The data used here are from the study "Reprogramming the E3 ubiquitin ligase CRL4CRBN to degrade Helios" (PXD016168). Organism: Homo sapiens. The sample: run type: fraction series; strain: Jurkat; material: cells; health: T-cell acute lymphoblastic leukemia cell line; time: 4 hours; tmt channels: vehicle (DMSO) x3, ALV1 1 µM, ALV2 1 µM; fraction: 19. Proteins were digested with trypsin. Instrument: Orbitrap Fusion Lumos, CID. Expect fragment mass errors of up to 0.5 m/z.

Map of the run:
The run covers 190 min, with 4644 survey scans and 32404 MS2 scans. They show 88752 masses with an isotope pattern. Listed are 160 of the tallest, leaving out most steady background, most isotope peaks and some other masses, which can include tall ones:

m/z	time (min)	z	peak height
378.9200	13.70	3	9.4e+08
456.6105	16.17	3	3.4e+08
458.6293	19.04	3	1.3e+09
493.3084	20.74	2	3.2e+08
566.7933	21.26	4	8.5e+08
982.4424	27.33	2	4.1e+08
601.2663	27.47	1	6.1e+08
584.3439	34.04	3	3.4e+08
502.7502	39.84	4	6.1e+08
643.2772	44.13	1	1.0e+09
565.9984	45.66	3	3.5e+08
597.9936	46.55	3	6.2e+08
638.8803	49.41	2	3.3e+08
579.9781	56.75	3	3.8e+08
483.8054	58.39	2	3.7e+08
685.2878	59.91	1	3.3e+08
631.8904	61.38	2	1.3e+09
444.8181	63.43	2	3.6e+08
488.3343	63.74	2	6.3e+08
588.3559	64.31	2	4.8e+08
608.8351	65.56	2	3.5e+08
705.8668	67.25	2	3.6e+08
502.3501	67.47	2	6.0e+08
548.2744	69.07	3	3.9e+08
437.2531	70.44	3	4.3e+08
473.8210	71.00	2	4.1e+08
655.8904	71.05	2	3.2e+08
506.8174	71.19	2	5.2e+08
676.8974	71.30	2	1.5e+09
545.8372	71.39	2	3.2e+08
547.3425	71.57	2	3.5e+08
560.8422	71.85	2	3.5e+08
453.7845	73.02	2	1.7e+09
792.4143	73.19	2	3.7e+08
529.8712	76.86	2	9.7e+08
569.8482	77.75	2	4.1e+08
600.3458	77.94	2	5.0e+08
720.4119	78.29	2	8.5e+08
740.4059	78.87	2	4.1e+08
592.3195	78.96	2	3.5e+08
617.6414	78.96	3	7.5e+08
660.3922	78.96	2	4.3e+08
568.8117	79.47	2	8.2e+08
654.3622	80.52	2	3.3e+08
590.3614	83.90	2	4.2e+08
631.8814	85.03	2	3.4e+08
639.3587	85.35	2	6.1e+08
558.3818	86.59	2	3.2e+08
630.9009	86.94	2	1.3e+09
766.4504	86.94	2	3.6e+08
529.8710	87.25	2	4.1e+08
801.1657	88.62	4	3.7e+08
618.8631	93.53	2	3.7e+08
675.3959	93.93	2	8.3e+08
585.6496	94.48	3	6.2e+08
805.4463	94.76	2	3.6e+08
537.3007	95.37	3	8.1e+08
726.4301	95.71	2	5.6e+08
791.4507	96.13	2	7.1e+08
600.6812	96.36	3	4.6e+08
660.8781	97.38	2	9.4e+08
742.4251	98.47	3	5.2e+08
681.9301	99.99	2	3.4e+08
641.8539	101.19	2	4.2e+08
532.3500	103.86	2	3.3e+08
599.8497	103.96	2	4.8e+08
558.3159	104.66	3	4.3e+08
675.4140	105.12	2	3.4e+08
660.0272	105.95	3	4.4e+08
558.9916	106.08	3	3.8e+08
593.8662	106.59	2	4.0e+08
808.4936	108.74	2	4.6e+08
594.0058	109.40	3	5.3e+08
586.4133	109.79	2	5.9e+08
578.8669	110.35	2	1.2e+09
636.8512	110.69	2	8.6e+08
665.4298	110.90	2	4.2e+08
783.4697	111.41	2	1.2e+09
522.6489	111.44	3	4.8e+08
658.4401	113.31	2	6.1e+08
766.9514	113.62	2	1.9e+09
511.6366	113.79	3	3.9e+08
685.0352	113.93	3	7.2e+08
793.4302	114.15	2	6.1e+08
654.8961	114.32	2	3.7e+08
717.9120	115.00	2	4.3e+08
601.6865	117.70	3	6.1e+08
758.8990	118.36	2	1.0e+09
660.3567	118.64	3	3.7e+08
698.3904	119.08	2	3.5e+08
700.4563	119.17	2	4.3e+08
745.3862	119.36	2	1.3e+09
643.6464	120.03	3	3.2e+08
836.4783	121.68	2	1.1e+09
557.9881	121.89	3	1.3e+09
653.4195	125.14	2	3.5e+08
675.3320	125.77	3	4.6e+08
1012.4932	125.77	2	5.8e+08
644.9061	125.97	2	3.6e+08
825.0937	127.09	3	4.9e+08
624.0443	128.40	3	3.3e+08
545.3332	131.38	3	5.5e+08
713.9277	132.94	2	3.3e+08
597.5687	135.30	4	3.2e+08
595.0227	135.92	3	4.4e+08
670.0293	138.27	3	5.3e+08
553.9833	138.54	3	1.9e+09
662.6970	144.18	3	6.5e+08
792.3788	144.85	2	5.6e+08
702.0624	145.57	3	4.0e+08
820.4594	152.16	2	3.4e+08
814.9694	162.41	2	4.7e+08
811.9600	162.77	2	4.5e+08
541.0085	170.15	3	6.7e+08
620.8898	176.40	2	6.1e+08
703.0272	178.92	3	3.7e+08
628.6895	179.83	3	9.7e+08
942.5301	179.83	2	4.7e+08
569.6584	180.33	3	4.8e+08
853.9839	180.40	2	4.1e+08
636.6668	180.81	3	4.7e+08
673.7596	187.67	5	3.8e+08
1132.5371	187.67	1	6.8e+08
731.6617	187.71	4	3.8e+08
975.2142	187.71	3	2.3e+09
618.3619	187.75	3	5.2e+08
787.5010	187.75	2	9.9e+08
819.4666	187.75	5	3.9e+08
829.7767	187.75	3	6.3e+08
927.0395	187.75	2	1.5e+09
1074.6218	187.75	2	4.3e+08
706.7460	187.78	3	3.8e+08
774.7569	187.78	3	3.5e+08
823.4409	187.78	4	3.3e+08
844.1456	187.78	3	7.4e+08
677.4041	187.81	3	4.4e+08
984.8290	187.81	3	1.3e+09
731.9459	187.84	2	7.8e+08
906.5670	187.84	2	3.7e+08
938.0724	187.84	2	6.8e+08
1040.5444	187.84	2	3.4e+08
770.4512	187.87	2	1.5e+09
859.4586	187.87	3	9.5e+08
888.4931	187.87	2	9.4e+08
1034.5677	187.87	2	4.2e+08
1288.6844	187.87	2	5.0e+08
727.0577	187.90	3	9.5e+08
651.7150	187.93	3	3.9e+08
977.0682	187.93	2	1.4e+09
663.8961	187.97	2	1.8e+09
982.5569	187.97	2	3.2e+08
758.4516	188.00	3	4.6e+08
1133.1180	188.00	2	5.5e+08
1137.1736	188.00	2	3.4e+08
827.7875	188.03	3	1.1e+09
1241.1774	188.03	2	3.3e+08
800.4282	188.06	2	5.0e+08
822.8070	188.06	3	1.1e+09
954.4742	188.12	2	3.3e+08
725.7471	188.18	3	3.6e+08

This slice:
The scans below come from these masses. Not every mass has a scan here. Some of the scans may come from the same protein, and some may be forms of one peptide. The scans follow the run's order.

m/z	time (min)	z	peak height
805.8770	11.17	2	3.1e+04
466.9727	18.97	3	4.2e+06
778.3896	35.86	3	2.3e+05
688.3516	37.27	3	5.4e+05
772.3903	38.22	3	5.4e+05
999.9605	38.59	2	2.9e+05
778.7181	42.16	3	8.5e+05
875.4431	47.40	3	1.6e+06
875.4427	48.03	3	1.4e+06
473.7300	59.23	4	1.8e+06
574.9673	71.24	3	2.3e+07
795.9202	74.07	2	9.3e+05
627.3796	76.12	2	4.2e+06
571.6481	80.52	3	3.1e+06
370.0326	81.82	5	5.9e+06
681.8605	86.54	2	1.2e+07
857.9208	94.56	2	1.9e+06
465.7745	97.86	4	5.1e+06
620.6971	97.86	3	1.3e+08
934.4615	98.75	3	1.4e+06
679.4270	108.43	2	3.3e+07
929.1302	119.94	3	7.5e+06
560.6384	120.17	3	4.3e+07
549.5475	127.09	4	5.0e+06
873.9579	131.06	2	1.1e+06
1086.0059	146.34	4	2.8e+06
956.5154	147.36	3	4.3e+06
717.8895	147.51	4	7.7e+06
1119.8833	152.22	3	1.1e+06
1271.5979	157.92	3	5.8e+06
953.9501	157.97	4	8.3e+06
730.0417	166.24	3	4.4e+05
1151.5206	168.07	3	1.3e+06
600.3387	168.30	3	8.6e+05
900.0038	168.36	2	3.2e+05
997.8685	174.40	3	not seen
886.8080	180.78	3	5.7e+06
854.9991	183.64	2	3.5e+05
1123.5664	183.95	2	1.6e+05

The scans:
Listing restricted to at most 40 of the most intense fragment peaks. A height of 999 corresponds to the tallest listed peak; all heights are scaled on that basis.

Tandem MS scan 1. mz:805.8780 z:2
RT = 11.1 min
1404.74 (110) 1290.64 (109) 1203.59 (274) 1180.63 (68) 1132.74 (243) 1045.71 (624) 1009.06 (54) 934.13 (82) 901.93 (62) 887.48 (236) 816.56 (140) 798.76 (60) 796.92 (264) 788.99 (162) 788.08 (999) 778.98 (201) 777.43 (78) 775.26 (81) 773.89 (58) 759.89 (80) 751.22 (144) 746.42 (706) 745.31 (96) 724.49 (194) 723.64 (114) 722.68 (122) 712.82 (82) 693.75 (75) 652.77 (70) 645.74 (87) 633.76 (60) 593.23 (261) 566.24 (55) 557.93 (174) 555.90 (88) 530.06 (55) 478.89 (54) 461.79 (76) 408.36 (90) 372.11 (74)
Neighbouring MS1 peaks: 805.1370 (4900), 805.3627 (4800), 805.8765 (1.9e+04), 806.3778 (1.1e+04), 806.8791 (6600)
Peak identities:
- 408.36: y4
- 566.24: y6
- 724.49: y8
- 745.31: b5
- 777.43: y9-H2O
- 796.92: prec-H2O(2+)
- 816.56: b6
- 887.48: b7
- 1045.71: b9
- 1132.74: b10
- 1203.59: b11
- 1290.64: b12
- 1404.74: b13
Match: (tmt)-GQTNN(deam)AASASASNST - 40%; else (tmt)-GQTN(deam)NAASASASNST - 35%; else (tmt)-GQ(deam)TNNAASASASNST - 20%
Same sequence; the site is what is uncertain.
Protein: Glycogen synthase kinase-3 beta (GSK3B, P49841)

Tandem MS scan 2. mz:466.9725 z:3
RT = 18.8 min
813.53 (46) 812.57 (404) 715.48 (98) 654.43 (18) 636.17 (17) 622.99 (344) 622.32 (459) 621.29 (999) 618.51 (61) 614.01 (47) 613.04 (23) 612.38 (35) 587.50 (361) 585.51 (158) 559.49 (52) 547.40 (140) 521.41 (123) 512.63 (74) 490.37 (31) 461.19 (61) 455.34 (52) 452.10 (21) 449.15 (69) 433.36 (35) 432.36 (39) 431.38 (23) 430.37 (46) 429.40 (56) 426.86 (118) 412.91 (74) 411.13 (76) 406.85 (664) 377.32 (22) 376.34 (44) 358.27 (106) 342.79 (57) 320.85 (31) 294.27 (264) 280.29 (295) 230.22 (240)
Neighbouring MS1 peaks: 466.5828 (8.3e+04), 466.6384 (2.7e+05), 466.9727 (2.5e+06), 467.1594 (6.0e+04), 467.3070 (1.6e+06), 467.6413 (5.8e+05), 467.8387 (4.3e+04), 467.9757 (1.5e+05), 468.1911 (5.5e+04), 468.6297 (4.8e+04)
Peak identities:
- 294.27: b1(2+)
- 342.79: b2(2+)
- 358.27: y5(2+)
- 376.34: y1
- 406.85: y6(2+)
- 426.86: b4(2+)
- 455.34: b5(2+)
- 490.37: y2
- 512.63: b6(2+)
- 547.40: y3
- 559.49: a1
- 587.50: b1
- 618.51: y4
- 715.48: y5
- 812.57: y6
- 813.53: y6 M+1
Match: (tmt)-K(tmt)PPAGNK(tmt) - 99%
Protein: Nucleoporin p58/p45 (NUP58, Q9BVL2)

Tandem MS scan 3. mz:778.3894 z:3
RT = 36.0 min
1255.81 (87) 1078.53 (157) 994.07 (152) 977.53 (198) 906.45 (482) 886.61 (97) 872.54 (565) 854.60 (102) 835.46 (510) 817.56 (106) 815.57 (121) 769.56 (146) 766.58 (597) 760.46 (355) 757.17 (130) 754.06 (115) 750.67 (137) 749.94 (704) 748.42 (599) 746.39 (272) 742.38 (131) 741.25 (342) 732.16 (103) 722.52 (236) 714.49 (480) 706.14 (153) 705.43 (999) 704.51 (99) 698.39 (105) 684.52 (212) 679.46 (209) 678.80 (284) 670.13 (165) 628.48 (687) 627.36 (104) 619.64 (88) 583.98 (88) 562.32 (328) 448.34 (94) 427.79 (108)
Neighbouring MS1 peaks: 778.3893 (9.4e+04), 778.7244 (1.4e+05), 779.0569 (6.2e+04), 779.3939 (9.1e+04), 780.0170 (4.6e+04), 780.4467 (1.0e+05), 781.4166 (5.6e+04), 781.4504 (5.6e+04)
Peak identities:
- 448.34: y4
- 562.32: y5
- 619.64: b11-H2O(2+)
- 628.48: b11(2+)
- 670.13: b12-H2O(2+)
- 678.80: b12(2+)
- 684.52: b5
- 705.43: b13-H2O(2+)
- 714.49: b13(2+)
- 722.52: y15-H2O(2+)
- 741.25: b14-H2O(2+)
- 748.42: y7
- 749.94: b14(2+)
- 835.46: y8
- 854.60: b7-H2O
- 872.54: b7
- 886.61: b17(2+)
- 906.45: y9
- 977.53: y10
- 994.07: b19(2+)
- 1078.53: y11
- 1255.81: b11
Match: (tmt)-IQAAASTPTNATAASDANTGDR - 90%
Protein: Glycogen synthase kinase-3 beta (GSK3B, P49841)

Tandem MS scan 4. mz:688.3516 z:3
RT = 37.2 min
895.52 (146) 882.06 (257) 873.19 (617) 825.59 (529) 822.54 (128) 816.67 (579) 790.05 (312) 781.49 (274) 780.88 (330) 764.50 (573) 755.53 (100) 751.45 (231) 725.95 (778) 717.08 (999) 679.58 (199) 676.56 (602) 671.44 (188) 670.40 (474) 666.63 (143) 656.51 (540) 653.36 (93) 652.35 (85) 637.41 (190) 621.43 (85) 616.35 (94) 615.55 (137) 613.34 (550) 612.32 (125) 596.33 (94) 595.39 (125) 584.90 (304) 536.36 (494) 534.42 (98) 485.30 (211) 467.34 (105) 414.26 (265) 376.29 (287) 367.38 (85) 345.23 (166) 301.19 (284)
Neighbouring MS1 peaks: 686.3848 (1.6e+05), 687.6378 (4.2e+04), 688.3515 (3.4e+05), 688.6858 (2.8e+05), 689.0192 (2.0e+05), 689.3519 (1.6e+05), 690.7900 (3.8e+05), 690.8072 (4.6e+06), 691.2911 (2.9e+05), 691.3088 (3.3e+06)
Peak identities:
- 301.19: b3
- 376.29: y1
- 414.26: b4
- 467.34: b5-H2O
- 485.30: b5
- 534.42: y8(2+)
- 536.36: y2
- 584.90: y9(2+)
- 595.39: b6-H2O
- 613.34: b6
- 621.43: b14(2+)
- 637.41: y3
- 652.35: b7-H2O
- 653.36: b7-NH3
- 670.40: b7
- 671.44: b7 M+1
- 725.95: y13(2+)
- 751.45: y4
- 755.53: b17-H2O(2+)
- 764.50: b17(2+)
- 790.05: y14(2+)
- 822.54: y5
- 825.59: y15(2+)
- 882.06: y16(2+)
- 895.52: b10
Match: NSVLAQGPGATSSAANTC(cam)K(tmt) - 99%
Protein: Terminal uridylyltransferase 7 (TUT7, Q5VYS8)

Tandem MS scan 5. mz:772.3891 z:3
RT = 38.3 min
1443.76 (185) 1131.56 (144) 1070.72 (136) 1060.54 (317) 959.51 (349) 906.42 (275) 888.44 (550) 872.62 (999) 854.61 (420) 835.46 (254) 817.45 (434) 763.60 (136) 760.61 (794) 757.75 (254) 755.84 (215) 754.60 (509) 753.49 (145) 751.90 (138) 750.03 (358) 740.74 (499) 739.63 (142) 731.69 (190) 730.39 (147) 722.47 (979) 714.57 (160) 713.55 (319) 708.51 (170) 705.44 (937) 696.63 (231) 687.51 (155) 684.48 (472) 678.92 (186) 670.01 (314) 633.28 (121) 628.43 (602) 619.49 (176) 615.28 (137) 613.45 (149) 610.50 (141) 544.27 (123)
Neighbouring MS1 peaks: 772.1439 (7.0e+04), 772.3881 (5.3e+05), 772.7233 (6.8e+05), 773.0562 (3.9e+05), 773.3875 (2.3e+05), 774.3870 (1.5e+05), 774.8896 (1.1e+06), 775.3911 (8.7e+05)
Peak identities: none
Match: none found

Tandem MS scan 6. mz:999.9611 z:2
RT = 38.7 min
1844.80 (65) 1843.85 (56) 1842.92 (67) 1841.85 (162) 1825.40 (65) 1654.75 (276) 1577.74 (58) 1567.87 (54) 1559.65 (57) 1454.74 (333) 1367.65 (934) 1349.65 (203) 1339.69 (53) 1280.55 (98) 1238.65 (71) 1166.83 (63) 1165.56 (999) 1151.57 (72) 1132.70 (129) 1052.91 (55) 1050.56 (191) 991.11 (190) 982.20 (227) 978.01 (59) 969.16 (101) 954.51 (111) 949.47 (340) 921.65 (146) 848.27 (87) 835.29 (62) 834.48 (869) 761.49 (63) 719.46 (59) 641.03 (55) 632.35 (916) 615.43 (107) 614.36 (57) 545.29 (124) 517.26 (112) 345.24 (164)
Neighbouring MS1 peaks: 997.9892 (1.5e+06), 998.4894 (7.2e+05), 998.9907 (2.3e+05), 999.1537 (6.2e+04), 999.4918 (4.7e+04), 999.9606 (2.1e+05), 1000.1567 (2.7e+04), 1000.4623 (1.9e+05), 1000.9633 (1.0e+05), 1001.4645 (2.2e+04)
Peak identities:
- 345.24: b1
- 517.26: a3 or y4-H2O
- 545.29: b3
- 615.43: y5-NH3 or b4-NH3
- 632.35: y5 or b4
- 641.03: y11(2+)
- 719.46: b5
- 761.49: y6
- 834.48: b6
- 835.29: b6 M+1
- 848.27: y7
- 921.65: b7
- 949.47: y8
- 991.11: prec-H2O(2+)
- 1050.56: b8
- 1151.57: b9
- 1165.56: y10
- 1238.65: b10
- 1280.55: y11
- 1339.69: a11
- 1349.65: b11-H2O or y12-H2O
- 1367.65: y12
- 1454.74: y13
- 1559.65: b13-H2O
- 1567.87: y14
- 1577.74: b13
- 1654.75: y15
Match: (tmt)-DSISSDSETSEPLSC(cam)R - 99%
Protein: Lysine-specific demethylase 4A (KDM4A, O75164)

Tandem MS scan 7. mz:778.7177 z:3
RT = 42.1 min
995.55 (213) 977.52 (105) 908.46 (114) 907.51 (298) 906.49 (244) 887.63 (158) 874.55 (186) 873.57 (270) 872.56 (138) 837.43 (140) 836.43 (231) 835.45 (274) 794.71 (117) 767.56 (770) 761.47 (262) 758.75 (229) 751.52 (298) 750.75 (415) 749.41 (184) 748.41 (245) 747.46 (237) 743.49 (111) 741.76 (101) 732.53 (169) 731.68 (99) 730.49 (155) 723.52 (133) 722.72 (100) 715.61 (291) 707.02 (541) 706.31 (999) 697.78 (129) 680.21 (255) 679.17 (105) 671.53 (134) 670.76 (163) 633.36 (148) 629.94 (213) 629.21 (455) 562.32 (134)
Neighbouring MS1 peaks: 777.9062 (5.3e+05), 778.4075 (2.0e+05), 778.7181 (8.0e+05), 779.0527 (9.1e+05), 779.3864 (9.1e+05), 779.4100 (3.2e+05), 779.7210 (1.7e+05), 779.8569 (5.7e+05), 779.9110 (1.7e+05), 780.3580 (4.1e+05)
Relative to scan 3, the neutral mass is about 0.98 Da heavier. Shared peaks include scan 3's b7, y5, y7, y8, y9 and y10.
Peak identities:
- 562.32: y5
- 629.21: b11(2+)
- 633.36: y6
- 706.31: b13-H2O(2+)
- 748.41: y7
- 750.75: b14(2+)
- 835.45: y8
- 872.56: b7
- 906.49: y9
- 977.52: y10
Match: (tmt)-IQAAASTPTN(deam)ATAASDANTGDR - 70%; else (tmt)-IQ(deam)AAASTPTNATAASDANTGDR - 15%
Same sequence; the site is what is uncertain.
Protein: Glycogen synthase kinase-3 beta (GSK3B, P49841)

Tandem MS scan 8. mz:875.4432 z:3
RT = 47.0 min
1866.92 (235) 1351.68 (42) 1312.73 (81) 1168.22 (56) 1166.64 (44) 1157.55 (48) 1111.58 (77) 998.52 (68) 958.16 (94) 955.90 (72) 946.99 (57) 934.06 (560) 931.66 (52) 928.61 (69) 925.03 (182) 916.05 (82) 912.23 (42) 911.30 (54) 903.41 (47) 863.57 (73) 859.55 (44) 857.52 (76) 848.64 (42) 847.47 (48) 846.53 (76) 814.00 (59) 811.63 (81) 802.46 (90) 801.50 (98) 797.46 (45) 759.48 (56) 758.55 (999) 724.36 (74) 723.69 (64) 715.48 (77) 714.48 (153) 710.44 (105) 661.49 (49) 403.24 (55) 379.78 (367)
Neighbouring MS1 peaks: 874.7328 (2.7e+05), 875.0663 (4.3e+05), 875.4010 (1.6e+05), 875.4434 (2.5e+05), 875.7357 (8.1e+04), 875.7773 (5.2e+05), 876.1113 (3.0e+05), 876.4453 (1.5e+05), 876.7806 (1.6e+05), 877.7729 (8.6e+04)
Peak identities:
- 379.78: y5(2+)
- 661.49: y4
- 710.44: b9
- 724.36: b20-H2O(2+)
- 758.55: y5
- 759.48: y5 M+1
- 797.46: b10
- 814.00: y17(2+)
- 857.52: y18(2+)
- 925.03: b25-H2O(2+)
- 928.61: y7
- 934.06: b25(2+)
- 958.16: y21(2+)
- 998.52: b13
- 1166.64: b15
- 1351.68: b18
- 1866.92: b25
Match: TGSPGGPGVSGGSPAGGAGGGSSGLPPSTK(tmt) - 90%
Protein: Cytoplasmic dynein 1 light intermediate chain 1 (DYNC1LI1, Q9Y6G9)

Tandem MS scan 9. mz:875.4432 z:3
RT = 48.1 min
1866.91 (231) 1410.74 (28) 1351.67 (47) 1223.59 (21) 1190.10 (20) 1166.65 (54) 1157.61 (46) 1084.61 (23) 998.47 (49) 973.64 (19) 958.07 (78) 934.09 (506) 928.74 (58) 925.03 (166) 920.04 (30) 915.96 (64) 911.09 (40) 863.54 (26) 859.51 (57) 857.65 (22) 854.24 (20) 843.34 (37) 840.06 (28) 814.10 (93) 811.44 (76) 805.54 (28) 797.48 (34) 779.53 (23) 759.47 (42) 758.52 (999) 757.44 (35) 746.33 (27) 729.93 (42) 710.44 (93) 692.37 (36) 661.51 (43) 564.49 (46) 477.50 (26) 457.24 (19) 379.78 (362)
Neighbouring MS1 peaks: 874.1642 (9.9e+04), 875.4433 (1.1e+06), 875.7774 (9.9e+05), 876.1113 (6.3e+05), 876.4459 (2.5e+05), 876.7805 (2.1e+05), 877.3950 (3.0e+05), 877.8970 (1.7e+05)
Same precursor as scan 8. Recurring here: that scan's b25(2+), y4, y5, y5(2+), y7, y17(2+), y18(2+) and y21(2+).
Peak identities:
- 379.78: y5(2+)
- 457.24: b6
- 477.50: y2
- 564.49: y3
- 661.51: y4
- 710.44: b9
- 729.93: y15(2+)
- 758.52: y5
- 759.47: y5 M+1
- 779.53: b10-H2O
- 797.48: b10
- 814.10: y17(2+)
- 840.06: b23-H2O(2+)
- 857.65: y18(2+)
- 925.03: b25-H2O(2+)
- 928.74: y7
- 934.09: b25(2+)
- 958.07: y21(2+)
- 998.47: b13
- 1166.65: b15
- 1190.10: y27(2+)
- 1223.59: b16
- 1351.67: b18
- 1866.91: b25
Match: TGSPGGPGVSGGSPAGGAGGGSSGLPPSTK(tmt) - 99%
Protein: Cytoplasmic dynein 1 light intermediate chain 1 (DYNC1LI1, Q9Y6G9)

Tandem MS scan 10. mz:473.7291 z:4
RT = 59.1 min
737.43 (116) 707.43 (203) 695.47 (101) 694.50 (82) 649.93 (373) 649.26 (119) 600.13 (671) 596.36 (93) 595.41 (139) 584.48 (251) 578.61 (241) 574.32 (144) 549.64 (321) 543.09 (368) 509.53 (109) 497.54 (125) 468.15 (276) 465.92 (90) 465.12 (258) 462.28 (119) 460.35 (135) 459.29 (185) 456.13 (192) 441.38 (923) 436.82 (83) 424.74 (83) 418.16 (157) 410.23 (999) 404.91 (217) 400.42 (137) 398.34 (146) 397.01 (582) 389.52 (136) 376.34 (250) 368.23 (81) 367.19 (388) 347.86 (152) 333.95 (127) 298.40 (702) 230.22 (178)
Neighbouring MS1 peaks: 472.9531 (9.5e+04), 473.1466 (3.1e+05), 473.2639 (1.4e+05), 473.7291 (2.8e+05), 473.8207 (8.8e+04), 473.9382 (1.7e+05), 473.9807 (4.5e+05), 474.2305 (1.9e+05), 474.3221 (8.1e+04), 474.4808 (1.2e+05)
Peak identities:
- 230.22: y3(2+)
- 298.40: b3(2+)
- 347.86: b4(2+)
- 367.19: b1
- 368.23: b1 M+1
- 398.34: b5(2+)
- 400.42: y9(3+)
- 404.91: y6(2+)
- 441.38: y3-H2O
- 459.29: y3
- 462.28: b2-H2O
- 509.53: y12(3+)
- 543.09: b7(2+)
- 549.64: y8(2+)
- 574.32: y4
- 578.61: b8(2+)
- 595.41: b3
- 600.13: y9(2+)
- 649.26: y10(2+)
- 694.50: b4
- 737.43: y5
Match: (tmt)-HLDVTC(cam)EAYDHFR - 99%
Protein: Methyltransferase-like protein 22 (METTL22, Q9BUU2)

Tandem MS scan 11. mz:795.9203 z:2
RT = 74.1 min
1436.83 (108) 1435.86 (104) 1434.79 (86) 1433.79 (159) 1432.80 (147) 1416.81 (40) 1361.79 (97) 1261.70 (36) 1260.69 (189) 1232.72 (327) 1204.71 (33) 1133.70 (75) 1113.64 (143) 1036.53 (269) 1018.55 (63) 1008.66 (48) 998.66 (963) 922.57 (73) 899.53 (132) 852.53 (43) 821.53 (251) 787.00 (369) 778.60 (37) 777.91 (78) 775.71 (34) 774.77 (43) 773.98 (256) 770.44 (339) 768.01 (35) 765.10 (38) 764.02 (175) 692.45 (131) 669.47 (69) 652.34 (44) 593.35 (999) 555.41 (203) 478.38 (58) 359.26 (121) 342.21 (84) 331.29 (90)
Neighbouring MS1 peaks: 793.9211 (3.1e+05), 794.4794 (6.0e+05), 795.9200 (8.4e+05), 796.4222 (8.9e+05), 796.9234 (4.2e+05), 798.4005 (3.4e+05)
Peak identities:
- 331.29: b1
- 342.21: y3-NH3
- 359.26: y3
- 478.38: b2
- 555.41: y5
- 593.35: b3
- 652.34: y6-NH3
- 669.47: y6
- 692.45: b4
- 770.44: y7
- 787.00: prec-H2O(2+)
- 821.53: b5
- 899.53: y8
- 922.57: b6
- 998.66: y9
- 1008.66: a7
- 1018.55: b7-H2O
- 1036.53: b7
- 1113.64: y10
- 1133.70: b8
- 1204.71: a9
- 1232.72: b9
- 1260.69: y11
- 1261.70: y11 M+1
- 1416.81: b11
Match: (tmt)-TFDVETNPVPSR - 99%
Protein: Zinc finger protein 12 (ZNF12, P17014)

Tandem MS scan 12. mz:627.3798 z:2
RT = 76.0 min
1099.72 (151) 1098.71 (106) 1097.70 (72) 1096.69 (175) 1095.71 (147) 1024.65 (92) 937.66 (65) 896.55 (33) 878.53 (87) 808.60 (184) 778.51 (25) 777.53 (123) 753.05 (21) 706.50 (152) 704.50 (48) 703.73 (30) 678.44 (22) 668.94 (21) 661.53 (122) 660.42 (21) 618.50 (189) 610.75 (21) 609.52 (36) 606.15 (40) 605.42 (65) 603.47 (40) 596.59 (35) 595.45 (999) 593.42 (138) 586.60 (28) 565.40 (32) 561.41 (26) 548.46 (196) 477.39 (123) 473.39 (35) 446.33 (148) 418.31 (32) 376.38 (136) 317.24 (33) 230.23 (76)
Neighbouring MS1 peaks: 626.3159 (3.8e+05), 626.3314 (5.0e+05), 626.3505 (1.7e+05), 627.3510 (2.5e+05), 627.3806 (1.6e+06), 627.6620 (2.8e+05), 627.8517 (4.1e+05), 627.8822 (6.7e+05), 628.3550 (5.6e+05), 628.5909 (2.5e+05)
Peak identities:
- 317.24: b1
- 376.38: y1
- 418.31: a2
- 446.33: b2
- 477.39: y2
- 548.46: y3
- 565.40: a3
- 593.42: b3
- 618.50: prec-H2O(2+)
- 661.53: y4
- 678.44: a4
- 706.50: b4
- 777.53: b5
- 778.51: b5 M+1
- 808.60: y5
- 878.53: b6
- 937.66: y6
Match: (tmt)-SEFLATK(tmt) - 99%
Protein: Protein mono-ADP-ribosyltransferase PARP9 (PARP9, Q8IXQ6)

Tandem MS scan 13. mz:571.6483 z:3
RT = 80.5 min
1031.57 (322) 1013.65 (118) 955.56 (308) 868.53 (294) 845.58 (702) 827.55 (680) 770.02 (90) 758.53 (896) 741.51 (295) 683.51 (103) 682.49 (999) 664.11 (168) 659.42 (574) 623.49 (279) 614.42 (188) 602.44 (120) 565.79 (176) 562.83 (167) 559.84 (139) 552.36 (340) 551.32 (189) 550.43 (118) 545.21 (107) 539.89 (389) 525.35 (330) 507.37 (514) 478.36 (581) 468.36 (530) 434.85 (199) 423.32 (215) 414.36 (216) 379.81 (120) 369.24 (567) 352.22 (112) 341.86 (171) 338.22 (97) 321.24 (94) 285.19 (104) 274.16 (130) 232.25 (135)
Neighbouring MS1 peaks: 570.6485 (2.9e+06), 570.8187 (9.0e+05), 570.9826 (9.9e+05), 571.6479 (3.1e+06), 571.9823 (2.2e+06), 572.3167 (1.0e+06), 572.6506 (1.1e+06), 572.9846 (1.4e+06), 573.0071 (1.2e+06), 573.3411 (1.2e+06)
Peak identities:
- 232.25: y2
- 285.19: y5(2+)
- 341.86: y6(2+)
- 352.22: y3-NH3 or y9(3+)
- 369.24: y3
- 379.81: b6(2+)
- 414.36: b7-H2O(2+)
- 423.32: b7(2+)
- 434.85: y7(2+)
- 468.36: y4
- 478.36: y8(2+)
- 507.37: b8-H2O(2+)
- 551.32: y5-H2O
- 552.36: y5-NH3
- 565.79: prec-H2O(3+)
- 602.44: b4
- 614.42: b10-H2O(2+)
- 623.49: b10(2+)
- 659.42: b5
- 664.11: b11-H2O(2+)
- 682.49: y6
- 683.51: y6 M+1
- 741.51: b12(2+)
- 758.53: b6
- 770.02: b13(2+)
- 827.55: b7-H2O
- 845.58: b7
- 868.53: y7
- 955.56: y8
- 1031.57: b8
Match: (tmt)-AEATGVSWITVHGR - 99%
Protein: tRNA-dihydrouridine(20a/20b) synthase [NAD(P)+]-like (DUS4L, O95620)

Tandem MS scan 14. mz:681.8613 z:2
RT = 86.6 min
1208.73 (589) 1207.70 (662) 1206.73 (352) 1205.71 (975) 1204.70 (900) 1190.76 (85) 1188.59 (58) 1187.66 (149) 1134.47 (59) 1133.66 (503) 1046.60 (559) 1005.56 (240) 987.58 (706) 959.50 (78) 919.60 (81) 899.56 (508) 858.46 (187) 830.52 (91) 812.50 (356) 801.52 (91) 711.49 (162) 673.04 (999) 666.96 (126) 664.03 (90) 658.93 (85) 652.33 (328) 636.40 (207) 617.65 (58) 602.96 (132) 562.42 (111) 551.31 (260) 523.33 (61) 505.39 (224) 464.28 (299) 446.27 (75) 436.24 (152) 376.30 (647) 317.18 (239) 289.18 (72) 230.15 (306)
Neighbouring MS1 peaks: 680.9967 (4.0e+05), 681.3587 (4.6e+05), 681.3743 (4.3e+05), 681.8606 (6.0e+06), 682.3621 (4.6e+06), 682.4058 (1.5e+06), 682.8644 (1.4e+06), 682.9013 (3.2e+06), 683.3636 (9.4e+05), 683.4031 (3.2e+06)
Peak identities:
- 289.18: a1
- 317.18: b1
- 376.30: y1
- 436.24: a2
- 446.27: b2-H2O
- 464.28: b2
- 505.39: y2
- 523.33: a3
- 551.31: b3
- 652.33: y3
- 673.04: prec-H2O(2+)
- 711.49: b4
- 812.50: y4
- 858.46: b5
- 899.56: y5
- 959.50: a6
- 987.58: b6
- 1046.60: y6
Match: (tmt)-SFSC(cam)FEK(tmt) - 99%
Protein: Erythroid differentiation-related factor 1 (EDRF1, Q3B7T1)

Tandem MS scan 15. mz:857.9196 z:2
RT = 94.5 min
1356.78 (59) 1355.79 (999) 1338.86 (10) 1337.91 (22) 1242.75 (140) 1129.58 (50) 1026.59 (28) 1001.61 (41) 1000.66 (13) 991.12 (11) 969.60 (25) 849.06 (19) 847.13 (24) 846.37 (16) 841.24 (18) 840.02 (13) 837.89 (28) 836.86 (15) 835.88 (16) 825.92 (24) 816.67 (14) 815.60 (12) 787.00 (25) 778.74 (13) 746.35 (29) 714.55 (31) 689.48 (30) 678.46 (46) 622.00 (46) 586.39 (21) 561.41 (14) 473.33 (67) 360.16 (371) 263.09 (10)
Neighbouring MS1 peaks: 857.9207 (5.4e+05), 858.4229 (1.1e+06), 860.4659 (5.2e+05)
Peak identities:
- 360.16: y3
- 473.33: y4
- 561.41: b3
- 586.39: y5
- 689.48: b4
- 714.55: y6
- 746.35: b5
- 969.60: y9
- 1001.61: b8
- 1026.59: y10
- 1129.58: b9
- 1242.75: b10
- 1337.91: b11-H2O
- 1355.79: b11
- 1356.78: b11 M+1
Match: (tmt)-DSEQGPGTQLLPDE - 99%
Protein: Lymphocyte transmembrane adapter 1 (LAX1, Q8IWV1)

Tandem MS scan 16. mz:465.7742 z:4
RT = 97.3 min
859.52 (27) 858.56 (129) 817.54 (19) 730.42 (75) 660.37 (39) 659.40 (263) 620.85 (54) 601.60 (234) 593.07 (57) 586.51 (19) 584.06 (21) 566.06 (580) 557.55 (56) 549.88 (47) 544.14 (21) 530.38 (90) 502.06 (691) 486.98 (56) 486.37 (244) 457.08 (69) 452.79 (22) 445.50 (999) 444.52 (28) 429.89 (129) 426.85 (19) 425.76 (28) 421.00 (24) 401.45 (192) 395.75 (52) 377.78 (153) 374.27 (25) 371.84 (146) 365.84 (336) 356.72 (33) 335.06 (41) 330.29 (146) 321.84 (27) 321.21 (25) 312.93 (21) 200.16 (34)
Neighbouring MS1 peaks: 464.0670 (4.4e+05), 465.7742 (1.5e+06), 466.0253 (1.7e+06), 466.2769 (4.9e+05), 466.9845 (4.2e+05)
Peak identities:
- 330.29: b4(2+)
- 365.84: b5(2+)
- 371.84: y4(2+)
- 377.78: y7(3+)
- 401.45: b2 or y8(3+)
- 429.89: b6(2+)
- 445.50: y5(2+)
- 486.37: b7(2+)
- 502.06: y6(2+)
- 530.38: b3
- 566.06: y7(2+)
- 586.51: y3
- 601.60: y8(2+)
- 659.40: b4
- 660.37: b4 M+1
- 730.42: b5
- 858.56: b6
- 859.52: b6 M+1
Match: (tmt)-GNEEAQIFRPLK(tmt) - 99%
Protein: 116 kDa U5 small nuclear ribonucleoprotein component (EFTUD2, Q15029)

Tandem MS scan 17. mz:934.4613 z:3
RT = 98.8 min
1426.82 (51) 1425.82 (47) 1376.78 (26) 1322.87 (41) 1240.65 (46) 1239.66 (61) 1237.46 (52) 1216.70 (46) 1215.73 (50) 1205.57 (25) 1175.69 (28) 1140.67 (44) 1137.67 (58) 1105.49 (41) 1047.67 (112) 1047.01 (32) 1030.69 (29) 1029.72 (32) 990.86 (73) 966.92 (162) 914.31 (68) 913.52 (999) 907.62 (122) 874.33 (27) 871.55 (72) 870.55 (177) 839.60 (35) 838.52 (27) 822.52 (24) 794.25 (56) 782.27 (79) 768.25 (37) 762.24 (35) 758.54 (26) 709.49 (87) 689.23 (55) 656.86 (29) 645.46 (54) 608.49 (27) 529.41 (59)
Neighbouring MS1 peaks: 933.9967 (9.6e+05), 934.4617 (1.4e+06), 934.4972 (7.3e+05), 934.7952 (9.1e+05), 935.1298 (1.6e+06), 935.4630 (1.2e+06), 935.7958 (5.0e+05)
Peak identities:
- 529.41: b3
- 656.86: b10(2+)
- 709.49: y4
- 822.52: y5
- 870.55: b6
- 871.55: b6 M+1
- 966.92: y14(2+)
- 1047.01: b16(2+)
- 1215.73: b9
- 1216.70: b9 M+1
- 1239.66: y8
- 1240.65: y8 M+1
- 1376.78: y9
- 1425.82: b11
- 1426.82: b11 M+1
Match: (tmt)-VSLPEDGQC(cam)PLHC(cam)EQIGEM(ox)K(tmt) - 90%
Protein: CDK5 regulatory subunit-associated protein 2 (CDK5RAP2, Q96SN8)

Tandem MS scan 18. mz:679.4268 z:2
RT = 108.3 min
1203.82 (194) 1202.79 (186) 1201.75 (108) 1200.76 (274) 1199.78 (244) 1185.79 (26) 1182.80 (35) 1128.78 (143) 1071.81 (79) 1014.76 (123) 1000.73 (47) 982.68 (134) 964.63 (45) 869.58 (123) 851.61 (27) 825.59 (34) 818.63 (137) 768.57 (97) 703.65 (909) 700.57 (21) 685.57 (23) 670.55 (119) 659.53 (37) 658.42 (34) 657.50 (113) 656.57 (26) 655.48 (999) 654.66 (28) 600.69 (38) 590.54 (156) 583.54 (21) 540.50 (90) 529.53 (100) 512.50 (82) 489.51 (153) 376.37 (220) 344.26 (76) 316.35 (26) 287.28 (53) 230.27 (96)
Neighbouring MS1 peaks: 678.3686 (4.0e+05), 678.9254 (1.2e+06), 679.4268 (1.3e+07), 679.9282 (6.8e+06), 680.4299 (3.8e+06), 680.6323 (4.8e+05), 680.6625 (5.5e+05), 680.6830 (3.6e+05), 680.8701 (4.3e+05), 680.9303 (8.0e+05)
Peak identities:
- 287.28: b1
- 316.35: a2
- 344.26: b2
- 376.37: y1
- 489.51: y2
- 512.50: a4
- 540.50: b4
- 590.54: y3
- 655.48: b5
- 656.57: b5 M+1
- 670.55: prec-H2O(2+)
- 685.57: y4-H2O
- 703.65: y4
- 768.57: b6
- 818.63: y5
- 851.61: b7-H2O
- 869.58: b7
- 964.63: b8-H2O
- 982.68: b8
- 1014.76: y7
- 1071.81: y8
Match: (tmt)-GGPVDLTLK(tmt) - 99%
Protein: Inhibitor of nuclear factor kappa-B kinase subunit alpha (CHUK, O15111)

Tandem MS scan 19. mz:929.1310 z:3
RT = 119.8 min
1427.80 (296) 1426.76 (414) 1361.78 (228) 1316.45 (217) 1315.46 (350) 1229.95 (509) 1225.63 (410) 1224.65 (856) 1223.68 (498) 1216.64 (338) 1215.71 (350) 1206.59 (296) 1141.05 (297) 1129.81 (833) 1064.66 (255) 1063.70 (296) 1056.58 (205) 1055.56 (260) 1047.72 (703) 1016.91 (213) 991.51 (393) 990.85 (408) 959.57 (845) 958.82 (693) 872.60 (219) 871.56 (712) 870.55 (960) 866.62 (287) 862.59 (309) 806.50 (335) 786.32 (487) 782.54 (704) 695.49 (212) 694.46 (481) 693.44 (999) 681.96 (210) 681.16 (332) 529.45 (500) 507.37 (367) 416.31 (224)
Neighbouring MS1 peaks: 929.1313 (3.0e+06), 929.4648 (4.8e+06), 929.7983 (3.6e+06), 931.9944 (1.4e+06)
Against scan 17, this peptide measures about 15.99 Da lighter. Shared peaks include scan 17's b3, b6 and b9. Shifted by that mass, divided by the ion's charge: that scan's y4 to 693.44, y5 to 806.50, y8 to 1223.68, y14(2+) to 958.82.
Peak identities:
- 416.31: b2
- 507.37: y2
- 529.45: b3
- 693.44: y4
- 694.46: y4 M+1
- 786.32: y11(2+)
- 806.50: y5
- 870.55: b6
- 958.82: y14(2+)
- 990.85: b15(2+)
- 1055.56: b8
- 1056.58: b8 M+1
- 1063.70: y7
- 1206.59: y8-NH3
- 1215.71: b9
- 1216.64: b9 M+1
- 1223.68: y8
Match: (tmt)-VSLPEDGQC(cam)PLHC(cam)EQIGEMK(tmt) - 99%
Protein: CDK5 regulatory subunit-associated protein 2 (CDK5RAP2, Q96SN8)

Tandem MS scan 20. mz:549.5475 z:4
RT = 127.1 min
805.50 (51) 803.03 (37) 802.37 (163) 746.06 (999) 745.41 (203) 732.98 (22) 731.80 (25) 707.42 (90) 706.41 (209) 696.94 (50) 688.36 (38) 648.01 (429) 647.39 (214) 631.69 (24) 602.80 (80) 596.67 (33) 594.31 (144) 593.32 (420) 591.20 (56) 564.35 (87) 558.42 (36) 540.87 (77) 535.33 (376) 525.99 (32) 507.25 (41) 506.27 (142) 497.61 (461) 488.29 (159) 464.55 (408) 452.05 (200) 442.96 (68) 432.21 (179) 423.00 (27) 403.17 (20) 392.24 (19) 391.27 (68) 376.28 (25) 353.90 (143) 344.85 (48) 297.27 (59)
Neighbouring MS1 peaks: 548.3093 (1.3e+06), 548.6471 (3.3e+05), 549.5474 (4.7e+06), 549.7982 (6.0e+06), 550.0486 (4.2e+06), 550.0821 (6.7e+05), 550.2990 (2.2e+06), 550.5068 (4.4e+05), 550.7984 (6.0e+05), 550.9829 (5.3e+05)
Peak identities:
- 353.90: y6(2+)
- 391.27: y3
- 392.24: y3 M+1
- 432.21: b9(3+)
- 452.05: y8(2+)
- 464.55: b10(3+)
- 488.29: y4-H2O
- 497.61: b11(3+)
- 506.27: y4
- 507.25: y4 M+1
- 535.33: y14(3+) or b12(3+)
- 593.32: y5
- 594.31: y5 M+1
- 647.39: b9(2+)
- 688.36: y6-H2O
- 706.41: y6
- 707.42: y6 M+1
- 745.41: b11(2+)
- 802.37: y14(2+) or b12(2+)
- 805.50: y7
Match: (tmt)-LLHSFHSELPVLSDSER - 99%
Protein: Nuclear pore complex protein Nup88 (NUP88, Q99567)

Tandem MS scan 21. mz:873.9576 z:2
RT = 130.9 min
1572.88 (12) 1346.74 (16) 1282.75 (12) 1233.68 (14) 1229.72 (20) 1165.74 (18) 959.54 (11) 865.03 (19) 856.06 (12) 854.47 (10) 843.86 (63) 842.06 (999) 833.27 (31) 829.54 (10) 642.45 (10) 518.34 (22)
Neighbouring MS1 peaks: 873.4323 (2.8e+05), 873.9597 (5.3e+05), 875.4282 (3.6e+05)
Peak identities:
- 518.34: b3
- 642.45: y5
- 1233.68: b9
- 1346.74: b10
- 1572.88: b12
Match: (tmt)-SSNPMM(ox)VLQLPER - 55%; else (tmt)-SSNPM(ox)MVLQLPER - 35%
Same sequence; the site is what is uncertain.
Protein: mRNA export factor RAE1 (RAE1, P78406)

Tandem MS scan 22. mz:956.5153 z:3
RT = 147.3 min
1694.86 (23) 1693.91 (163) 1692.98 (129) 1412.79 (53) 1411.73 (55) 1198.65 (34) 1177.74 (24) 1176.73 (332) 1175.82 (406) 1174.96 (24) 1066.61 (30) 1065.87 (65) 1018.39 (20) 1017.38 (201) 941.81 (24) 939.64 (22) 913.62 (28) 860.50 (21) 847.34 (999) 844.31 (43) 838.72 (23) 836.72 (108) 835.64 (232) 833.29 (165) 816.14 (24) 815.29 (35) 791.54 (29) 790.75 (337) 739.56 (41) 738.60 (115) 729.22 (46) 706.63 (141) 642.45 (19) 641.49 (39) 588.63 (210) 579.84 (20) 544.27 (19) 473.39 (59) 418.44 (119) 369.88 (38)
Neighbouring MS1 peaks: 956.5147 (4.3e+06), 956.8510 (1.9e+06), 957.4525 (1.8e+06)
Peak identities:
- 418.44: y6(2+)
- 473.39: y2
- 588.63: y9(2+)
- 641.49: y4
- 642.45: y4 M+1
- 706.63: b10(2+)
- 729.22: y12(2+)
- 738.60: y5
- 739.56: y5 M+1
- 790.75: b12(2+)
- 835.64: y6
- 836.72: y6 M+1
- 847.34: b13(2+)
- 1017.38: b16(2+)
- 1065.87: b17(2+)
- 1175.82: y9
- 1176.73: y9 M+1
- 1411.73: b10
- 1412.79: b10 M+1
- 1692.98: b13
- 1693.91: b13 M+1
Match: (tmt)-AHWLSIEGC(cam)QPAIPENPPPAPK(tmt) - 90%
Protein: Transcription initiation factor TFIID subunit 6 (TAF6, P49848)

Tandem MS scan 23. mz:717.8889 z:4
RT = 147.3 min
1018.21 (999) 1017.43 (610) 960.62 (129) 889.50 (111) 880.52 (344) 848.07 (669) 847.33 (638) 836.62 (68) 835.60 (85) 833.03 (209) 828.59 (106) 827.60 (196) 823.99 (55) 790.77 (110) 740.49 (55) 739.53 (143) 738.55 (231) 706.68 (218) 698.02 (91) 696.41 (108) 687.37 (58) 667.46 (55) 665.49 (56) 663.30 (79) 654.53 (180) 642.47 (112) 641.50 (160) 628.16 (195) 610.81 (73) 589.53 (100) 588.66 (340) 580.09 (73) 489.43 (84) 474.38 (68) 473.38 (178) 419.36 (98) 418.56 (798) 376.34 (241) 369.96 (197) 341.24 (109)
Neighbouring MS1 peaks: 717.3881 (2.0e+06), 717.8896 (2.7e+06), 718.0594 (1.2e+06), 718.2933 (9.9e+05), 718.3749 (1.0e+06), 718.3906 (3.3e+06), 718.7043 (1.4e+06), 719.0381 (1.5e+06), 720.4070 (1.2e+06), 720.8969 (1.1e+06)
Peak identities:
- 376.34: y1
- 418.56: y6(2+)
- 473.38: y2
- 474.38: y2 M+1
- 588.66: y9(2+)
- 641.50: y4
- 706.68: b10(2+)
- 738.55: y5
- 739.53: y5 M+1
- 790.77: b12(2+)
- 835.60: y6
- 847.33: b13(2+)
- 1017.43: b16(2+)
Match: (tmt)-AHWLSIEGC(cam)QPAIPENPPPAPK(tmt) via the M+1 peak - 85%
Protein: Transcription initiation factor TFIID subunit 6 (TAF6, P49848)

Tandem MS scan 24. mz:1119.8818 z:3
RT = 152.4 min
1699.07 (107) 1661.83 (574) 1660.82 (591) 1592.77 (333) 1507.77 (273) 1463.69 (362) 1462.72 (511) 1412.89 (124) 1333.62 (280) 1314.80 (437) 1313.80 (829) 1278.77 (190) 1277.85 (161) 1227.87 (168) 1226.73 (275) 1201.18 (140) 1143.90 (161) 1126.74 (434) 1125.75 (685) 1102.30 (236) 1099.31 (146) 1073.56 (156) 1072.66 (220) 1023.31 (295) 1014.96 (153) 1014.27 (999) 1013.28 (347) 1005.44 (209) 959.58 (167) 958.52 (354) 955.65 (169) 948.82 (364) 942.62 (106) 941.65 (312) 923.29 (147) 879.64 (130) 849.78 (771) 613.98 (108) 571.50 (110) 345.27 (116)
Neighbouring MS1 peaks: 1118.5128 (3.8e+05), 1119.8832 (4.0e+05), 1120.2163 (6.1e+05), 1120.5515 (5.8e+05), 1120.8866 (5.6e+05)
Peak identities:
- 345.27: y3 or b1
- 571.50: y5
- 613.98: y12(2+)
- 849.78: y17(2+)
- 879.64: b15(2+)
- 923.29: b16(2+)
- 941.65: y9
- 942.62: y9 M+1
- 948.82: y19(2+)
- 958.52: b7
- 959.58: b7 M+1
- 1013.28: y20(2+)
- 1014.27: b18-H2O(2+)
- 1023.31: b18(2+)
- 1072.66: b8
- 1073.56: b8 M+1
- 1125.75: y11
- 1126.74: y11 M+1
- 1143.90: y23(2+)
- 1226.73: y12
- 1227.87: y12 M+1
- 1313.80: y13
- 1333.62: b11
- 1412.89: y14
- 1462.72: b12
- 1463.69: b12 M+1
- 1660.82: b14
- 1661.83: b14 M+1
Match: (tmt)-DPSSNDINGGM(ox)EPTPSTVSTPSPSADLLGLR - 90%
Protein: AP-2 complex subunit alpha-1 (AP2A1, O95782)

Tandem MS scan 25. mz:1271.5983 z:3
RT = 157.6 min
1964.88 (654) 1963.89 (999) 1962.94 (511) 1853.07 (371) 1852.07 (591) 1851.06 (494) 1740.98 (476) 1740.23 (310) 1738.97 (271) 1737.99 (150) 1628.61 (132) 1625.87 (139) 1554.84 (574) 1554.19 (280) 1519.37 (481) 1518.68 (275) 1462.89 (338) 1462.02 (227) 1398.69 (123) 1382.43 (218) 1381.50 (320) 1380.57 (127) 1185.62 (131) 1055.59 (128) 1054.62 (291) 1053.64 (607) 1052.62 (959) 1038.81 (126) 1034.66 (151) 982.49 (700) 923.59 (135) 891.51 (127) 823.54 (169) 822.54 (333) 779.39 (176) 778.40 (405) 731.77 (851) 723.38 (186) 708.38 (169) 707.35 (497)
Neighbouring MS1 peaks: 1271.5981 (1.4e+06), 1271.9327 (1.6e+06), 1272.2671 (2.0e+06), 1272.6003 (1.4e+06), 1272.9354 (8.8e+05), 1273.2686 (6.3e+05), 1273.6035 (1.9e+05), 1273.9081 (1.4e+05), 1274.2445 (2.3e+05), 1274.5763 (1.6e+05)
Peak identities:
- 707.35: y5
- 708.38: y5 M+1
- 723.38: b4
- 778.40: y6
- 779.39: y6 M+1
- 822.54: b5
- 823.54: b5 M+1
- 891.51: y7
- 923.59: b6
- 1034.66: b7-H2O
- 1038.81: y18(2+)
- 1052.62: b7
- 1053.64: b7 M+1
- 1380.57: b23(2+)
- 1381.50: y24(2+)
- 1398.69: y11
- 1462.02: b24(2+)
- 1518.68: y12-NH3 or b25(2+)
- 1554.19: b26(2+)
- 1737.99: b13
- 1740.23: b29(2+)
- 1851.06: b14
- 1852.07: b14 M+1
- 1962.94: y17
Match: (tmt)-NSEYVTEPIQAYIIPSGDAHQSEYIAPC(cam)DC(cam)R - 90%
Protein: Xaa-Pro aminopeptidase 1 (XPNPEP1, Q9NQW7)

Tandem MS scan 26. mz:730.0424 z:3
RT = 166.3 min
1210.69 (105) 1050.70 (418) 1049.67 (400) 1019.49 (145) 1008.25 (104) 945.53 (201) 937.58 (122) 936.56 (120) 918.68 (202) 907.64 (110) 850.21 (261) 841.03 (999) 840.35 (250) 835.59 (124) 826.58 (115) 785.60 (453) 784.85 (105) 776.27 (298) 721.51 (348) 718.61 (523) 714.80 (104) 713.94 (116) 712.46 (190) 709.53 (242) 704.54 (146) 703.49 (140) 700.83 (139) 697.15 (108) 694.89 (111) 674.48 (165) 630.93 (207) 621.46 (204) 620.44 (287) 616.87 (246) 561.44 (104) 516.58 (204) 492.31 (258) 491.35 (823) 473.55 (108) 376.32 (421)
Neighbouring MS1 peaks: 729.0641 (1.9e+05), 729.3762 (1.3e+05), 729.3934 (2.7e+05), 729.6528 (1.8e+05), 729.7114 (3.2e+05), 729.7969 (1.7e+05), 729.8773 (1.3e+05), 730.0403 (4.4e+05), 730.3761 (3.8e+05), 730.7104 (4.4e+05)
Peak identities:
- 376.32: y1
- 491.35: y2
- 492.31: y2 M+1
- 516.58: b7-H2O(2+)
- 561.44: y7-H2O(2+)
- 620.44: y3
- 703.49: y4-H2O
- 721.51: y4
- 784.85: b11(2+) or y11(2+)
- 835.59: b5
- 936.56: b6
- 1049.67: b7
Match: (tmt)-LYDLTTLC(cam)EETEDK(tmt) - 99%
Protein: Erythroid differentiation-related factor 1 (EDRF1, Q3B7T1)

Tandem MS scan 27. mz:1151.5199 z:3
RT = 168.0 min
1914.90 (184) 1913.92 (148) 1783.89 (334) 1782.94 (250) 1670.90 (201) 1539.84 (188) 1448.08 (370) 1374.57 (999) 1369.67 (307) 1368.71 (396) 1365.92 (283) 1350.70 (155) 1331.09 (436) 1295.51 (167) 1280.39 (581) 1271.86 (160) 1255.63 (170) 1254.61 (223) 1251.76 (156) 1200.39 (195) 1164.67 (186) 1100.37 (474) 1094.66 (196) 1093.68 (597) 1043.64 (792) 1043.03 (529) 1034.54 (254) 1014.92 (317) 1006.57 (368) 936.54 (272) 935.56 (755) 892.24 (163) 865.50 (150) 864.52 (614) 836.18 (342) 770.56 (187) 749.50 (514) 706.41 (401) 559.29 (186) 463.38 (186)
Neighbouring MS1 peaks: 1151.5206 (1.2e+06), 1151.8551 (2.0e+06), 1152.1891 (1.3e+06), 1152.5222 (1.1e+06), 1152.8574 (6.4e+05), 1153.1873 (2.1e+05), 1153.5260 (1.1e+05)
Peak identities: none
Match: no confident match

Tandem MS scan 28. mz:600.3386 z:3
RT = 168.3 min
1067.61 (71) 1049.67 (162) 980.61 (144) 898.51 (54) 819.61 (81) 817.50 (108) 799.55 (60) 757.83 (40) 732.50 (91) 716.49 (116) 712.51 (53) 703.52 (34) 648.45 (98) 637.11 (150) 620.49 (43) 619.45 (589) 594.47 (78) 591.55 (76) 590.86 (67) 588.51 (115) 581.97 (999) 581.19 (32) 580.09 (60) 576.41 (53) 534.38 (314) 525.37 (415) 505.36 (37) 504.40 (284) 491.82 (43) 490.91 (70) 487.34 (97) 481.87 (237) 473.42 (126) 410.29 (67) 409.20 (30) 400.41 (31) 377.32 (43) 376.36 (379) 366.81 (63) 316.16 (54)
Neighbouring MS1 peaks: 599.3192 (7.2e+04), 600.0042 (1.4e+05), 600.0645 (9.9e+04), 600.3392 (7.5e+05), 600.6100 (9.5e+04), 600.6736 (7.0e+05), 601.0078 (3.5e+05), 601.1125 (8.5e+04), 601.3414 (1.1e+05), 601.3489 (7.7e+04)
Peak identities:
- 366.81: y4(2+)
- 376.36: y1
- 377.32: b1
- 400.41: b5-H2O(2+)
- 410.29: y5(2+)
- 481.87: b6-H2O(2+)
- 487.34: y2-NH3
- 490.91: b6(2+)
- 504.40: y2
- 505.36: y2 M+1
- 525.37: b7-H2O(2+)
- 534.38: b7(2+)
- 581.97: b8-H2O(2+)
- 590.86: b8(2+)
- 594.47: prec-H2O(3+)
- 619.45: y3
- 620.49: y3 M+1
- 648.45: b9(2+)
- 716.49: b4
- 732.50: y4
- 799.55: b5-H2O
- 817.50: b5
- 819.61: y5
- 980.61: b6
- 1049.67: b7-H2O
- 1067.61: b7
Match: (tmt)-FPEITYSLDQK(tmt) - 99%
Protein: Arylsulfatase K (ARSK, Q6UWY0)

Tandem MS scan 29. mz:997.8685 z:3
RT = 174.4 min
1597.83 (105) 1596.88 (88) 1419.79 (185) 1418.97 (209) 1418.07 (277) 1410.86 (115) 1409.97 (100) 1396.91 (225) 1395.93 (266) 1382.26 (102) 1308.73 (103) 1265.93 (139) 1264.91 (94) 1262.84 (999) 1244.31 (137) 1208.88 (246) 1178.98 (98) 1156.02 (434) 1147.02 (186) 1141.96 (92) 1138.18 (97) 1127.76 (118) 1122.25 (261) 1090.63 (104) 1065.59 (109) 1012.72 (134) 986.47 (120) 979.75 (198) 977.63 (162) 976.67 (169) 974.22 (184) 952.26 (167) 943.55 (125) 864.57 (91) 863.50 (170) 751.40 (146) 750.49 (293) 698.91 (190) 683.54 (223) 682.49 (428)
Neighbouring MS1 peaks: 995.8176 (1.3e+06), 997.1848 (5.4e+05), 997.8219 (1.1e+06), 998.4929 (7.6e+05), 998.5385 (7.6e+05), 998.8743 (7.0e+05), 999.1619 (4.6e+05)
Peak identities:
- 682.49: y6
- 683.54: y6 M+1
- 750.49: b4
- 751.40: b4 M+1
- 863.50: b5
- 864.57: b5 M+1
- 976.67: b6
- 1090.63: b7
- 1156.02: b17(2+)
- 1308.73: b9
- 1395.93: y11
- 1396.91: y11 M+1
- 1596.88: b12
- 1597.83: b12 M+1
Match: (tmt)-FEEDIINSMSNSPATSK(tmt)PPVTLR - 90%
Protein: Poly(rC)-binding protein 3 (PCBP3, P57721)

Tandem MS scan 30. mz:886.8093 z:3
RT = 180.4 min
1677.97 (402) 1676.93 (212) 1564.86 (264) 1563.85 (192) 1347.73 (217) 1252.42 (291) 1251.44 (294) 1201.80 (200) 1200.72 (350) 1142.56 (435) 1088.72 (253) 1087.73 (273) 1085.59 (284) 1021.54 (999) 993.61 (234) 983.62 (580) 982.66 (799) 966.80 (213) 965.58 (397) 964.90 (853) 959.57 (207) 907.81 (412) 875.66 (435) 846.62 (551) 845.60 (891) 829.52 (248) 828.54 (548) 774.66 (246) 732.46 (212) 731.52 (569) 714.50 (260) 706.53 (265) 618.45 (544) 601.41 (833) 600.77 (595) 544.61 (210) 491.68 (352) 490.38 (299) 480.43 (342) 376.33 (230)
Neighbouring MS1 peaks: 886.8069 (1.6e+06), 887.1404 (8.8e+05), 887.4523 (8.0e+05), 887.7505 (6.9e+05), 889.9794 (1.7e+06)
Peak identities:
- 376.33: y1
- 480.43: b6(2+)
- 490.38: y2
- 544.61: b7(2+)
- 601.41: b3
- 618.45: y3
- 714.50: b4
- 731.52: y4
- 732.46: y4 M+1
- 828.54: b5
- 829.52: b5 M+1
- 845.60: y5
- 846.62: y5 M+1
- 907.81: b13(2+)
- 959.57: b6
- 964.90: b14(2+)
- 965.58: y6-NH3
- 982.66: y6
- 983.62: y6 M+1
- 1087.73: b7
- 1142.56: b17(2+)
- 1200.72: b8
- 1201.80: b8 M+1
- 1347.73: b9
- 1563.85: b11
- 1676.93: b12
Match: (tmt)-EQNLNMQLFSEIHNLQNK(tmt) - 99%
Protein: CDK5 regulatory subunit-associated protein 2 (CDK5RAP2, Q96SN8)

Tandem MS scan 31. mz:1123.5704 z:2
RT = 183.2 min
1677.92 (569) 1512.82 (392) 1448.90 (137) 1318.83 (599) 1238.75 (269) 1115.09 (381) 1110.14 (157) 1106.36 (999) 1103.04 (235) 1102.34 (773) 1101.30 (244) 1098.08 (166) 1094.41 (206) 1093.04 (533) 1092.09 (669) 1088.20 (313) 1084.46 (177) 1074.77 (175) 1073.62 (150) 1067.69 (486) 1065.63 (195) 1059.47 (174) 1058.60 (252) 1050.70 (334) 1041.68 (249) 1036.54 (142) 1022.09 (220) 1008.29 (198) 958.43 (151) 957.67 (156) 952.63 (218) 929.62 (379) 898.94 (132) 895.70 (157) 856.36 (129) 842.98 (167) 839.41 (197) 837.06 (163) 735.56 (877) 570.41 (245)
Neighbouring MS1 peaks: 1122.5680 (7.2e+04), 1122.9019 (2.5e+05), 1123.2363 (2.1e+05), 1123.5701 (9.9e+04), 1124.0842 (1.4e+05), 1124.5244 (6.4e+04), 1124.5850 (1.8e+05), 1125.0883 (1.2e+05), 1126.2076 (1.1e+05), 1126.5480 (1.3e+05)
Peak identities: none
Match: no peptide assigned

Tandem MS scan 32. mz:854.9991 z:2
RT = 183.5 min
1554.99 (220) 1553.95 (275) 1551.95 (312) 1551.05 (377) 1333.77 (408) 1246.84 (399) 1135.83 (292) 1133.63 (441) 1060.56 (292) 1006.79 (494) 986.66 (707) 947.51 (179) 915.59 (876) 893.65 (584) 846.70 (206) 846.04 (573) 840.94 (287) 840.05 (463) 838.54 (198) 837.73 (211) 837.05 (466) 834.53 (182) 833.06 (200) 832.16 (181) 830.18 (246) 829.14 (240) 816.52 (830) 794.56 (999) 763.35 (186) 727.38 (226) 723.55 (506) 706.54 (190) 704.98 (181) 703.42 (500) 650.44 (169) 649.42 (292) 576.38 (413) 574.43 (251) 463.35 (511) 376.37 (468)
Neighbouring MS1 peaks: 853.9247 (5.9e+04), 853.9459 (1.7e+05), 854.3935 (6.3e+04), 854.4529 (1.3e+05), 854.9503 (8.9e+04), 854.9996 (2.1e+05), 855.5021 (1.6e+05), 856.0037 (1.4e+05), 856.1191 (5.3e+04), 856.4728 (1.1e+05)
Peak identities:
- 376.37: y1
- 463.35: y2
- 574.43: b3
- 576.38: y3
- 703.42: b4
- 706.54: y4-NH3
- 723.55: y4
- 794.56: y5
- 816.52: b5
- 846.04: prec-H2O(2+)
- 893.65: y6
- 915.59: b6
- 986.66: b7
- 1006.79: y7
- 1133.63: b8
- 1135.83: y8
- 1246.84: b9
- 1333.77: b10
Match: (tmt)-TNEELVAFLSK(tmt) - 99%
Protein: Xylosyltransferase 2 (XYLT2, Q9H1B5)

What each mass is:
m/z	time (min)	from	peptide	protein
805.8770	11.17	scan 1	(tmt)-GQTNN(deam)AASASASNST (site uncertain)	GSK3B
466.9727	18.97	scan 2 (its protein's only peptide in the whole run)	(tmt)-K(tmt)PPAGNK(tmt)	NUP58 (rests on one peptide)
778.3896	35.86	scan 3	(tmt)-IQAAASTPTNATAASDANTGDR	GSK3B
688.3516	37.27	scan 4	NSVLAQGPGATSSAANTC(cam)K(tmt)	TUT7
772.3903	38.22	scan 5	no label	-
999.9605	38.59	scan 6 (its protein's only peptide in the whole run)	(tmt)-DSISSDSETSEPLSC(cam)R	KDM4A (rests on one peptide)
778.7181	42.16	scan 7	(tmt)-IQAAASTPTN(deam)ATAASDANTGDR (site uncertain)	GSK3B
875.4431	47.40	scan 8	TGSPGGPGVSGGSPAGGAGGGSSGLPPSTK(tmt)	DYNC1LI1
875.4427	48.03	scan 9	TGSPGGPGVSGGSPAGGAGGGSSGLPPSTK(tmt)	DYNC1LI1
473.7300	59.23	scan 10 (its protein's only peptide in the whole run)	(tmt)-HLDVTC(cam)EAYDHFR	METTL22 (rests on one peptide)
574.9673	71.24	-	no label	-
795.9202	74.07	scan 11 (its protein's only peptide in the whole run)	(tmt)-TFDVETNPVPSR	ZNF12 (rests on one peptide)
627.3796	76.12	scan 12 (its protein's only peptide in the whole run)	(tmt)-SEFLATK(tmt)	PARP9 (rests on one peptide)
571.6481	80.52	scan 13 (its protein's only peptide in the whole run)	(tmt)-AEATGVSWITVHGR	DUS4L (rests on one peptide)
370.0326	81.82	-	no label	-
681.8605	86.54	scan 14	(tmt)-SFSC(cam)FEK(tmt)	EDRF1
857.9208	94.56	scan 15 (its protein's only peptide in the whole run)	(tmt)-DSEQGPGTQLLPDE	LAX1 (rests on one peptide)
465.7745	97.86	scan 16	(tmt)-GNEEAQIFRPLK(tmt)	EFTUD2
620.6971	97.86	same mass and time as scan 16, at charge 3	(tmt)-GNEEAQIFRPLK(tmt)	EFTUD2
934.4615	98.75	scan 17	(tmt)-VSLPEDGQC(cam)PLHC(cam)EQIGEM(ox)K(tmt)	CDK5RAP2
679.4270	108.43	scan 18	(tmt)-GGPVDLTLK(tmt)	CHUK
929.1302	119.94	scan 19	(tmt)-VSLPEDGQC(cam)PLHC(cam)EQIGEMK(tmt)	CDK5RAP2
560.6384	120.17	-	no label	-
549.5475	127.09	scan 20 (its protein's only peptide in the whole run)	(tmt)-LLHSFHSELPVLSDSER	NUP88 (rests on one peptide)
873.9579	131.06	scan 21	(tmt)-SSNPMM(ox)VLQLPER (site uncertain)	RAE1
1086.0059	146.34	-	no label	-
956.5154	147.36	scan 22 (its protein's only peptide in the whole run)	(tmt)-AHWLSIEGC(cam)QPAIPENPPPAPK(tmt)	TAF6 (rests on one peptide)
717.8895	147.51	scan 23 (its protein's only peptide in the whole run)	(tmt)-AHWLSIEGC(cam)QPAIPENPPPAPK(tmt) via the M+1 peak	TAF6 (rests on one peptide)
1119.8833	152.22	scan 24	(tmt)-DPSSNDINGGM(ox)EPTPSTVSTPSPSADLLGLR	AP2A1
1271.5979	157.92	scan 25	(tmt)-NSEYVTEPIQAYIIPSGDAHQSEYIAPC(cam)DC(cam)R	XPNPEP1
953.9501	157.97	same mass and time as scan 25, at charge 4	(tmt)-NSEYVTEPIQAYIIPSGDAHQSEYIAPC(cam)DC(cam)R	XPNPEP1
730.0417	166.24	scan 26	(tmt)-LYDLTTLC(cam)EETEDK(tmt)	EDRF1
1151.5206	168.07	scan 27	no label	-
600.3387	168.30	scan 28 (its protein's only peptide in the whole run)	(tmt)-FPEITYSLDQK(tmt)	ARSK (rests on one peptide)
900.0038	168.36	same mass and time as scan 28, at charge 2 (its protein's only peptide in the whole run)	(tmt)-FPEITYSLDQK(tmt)	ARSK (rests on one peptide)
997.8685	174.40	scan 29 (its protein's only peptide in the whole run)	(tmt)-FEEDIINSMSNSPATSK(tmt)PPVTLR	PCBP3 (rests on one peptide)
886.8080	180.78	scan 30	(tmt)-EQNLNMQLFSEIHNLQNK(tmt)	CDK5RAP2
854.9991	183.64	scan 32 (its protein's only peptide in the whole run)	(tmt)-TNEELVAFLSK(tmt)	XYLT2 (rests on one peptide)
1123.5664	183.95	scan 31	no label	-

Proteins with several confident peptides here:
- Scans 1, 3 and 7: 2 peptides of Glycogen synthase kinase-3 beta (GSK3B, P49841). These scans cover residues 384-420 of its 420 residues.
- Scans 14 and 26: 2 peptides of Erythroid differentiation-related factor 1 (EDRF1, Q3B7T1). These scans cover residues 434-447 and 879-885 of its 1238 residues.
- Scans 17, 19 and 30: 2 peptides of CDK5 regulatory subunit-associated protein 2 (CDK5RAP2, Q96SN8). These scans cover residues 1216-1233 and 1803-1822 of its 1893 residues.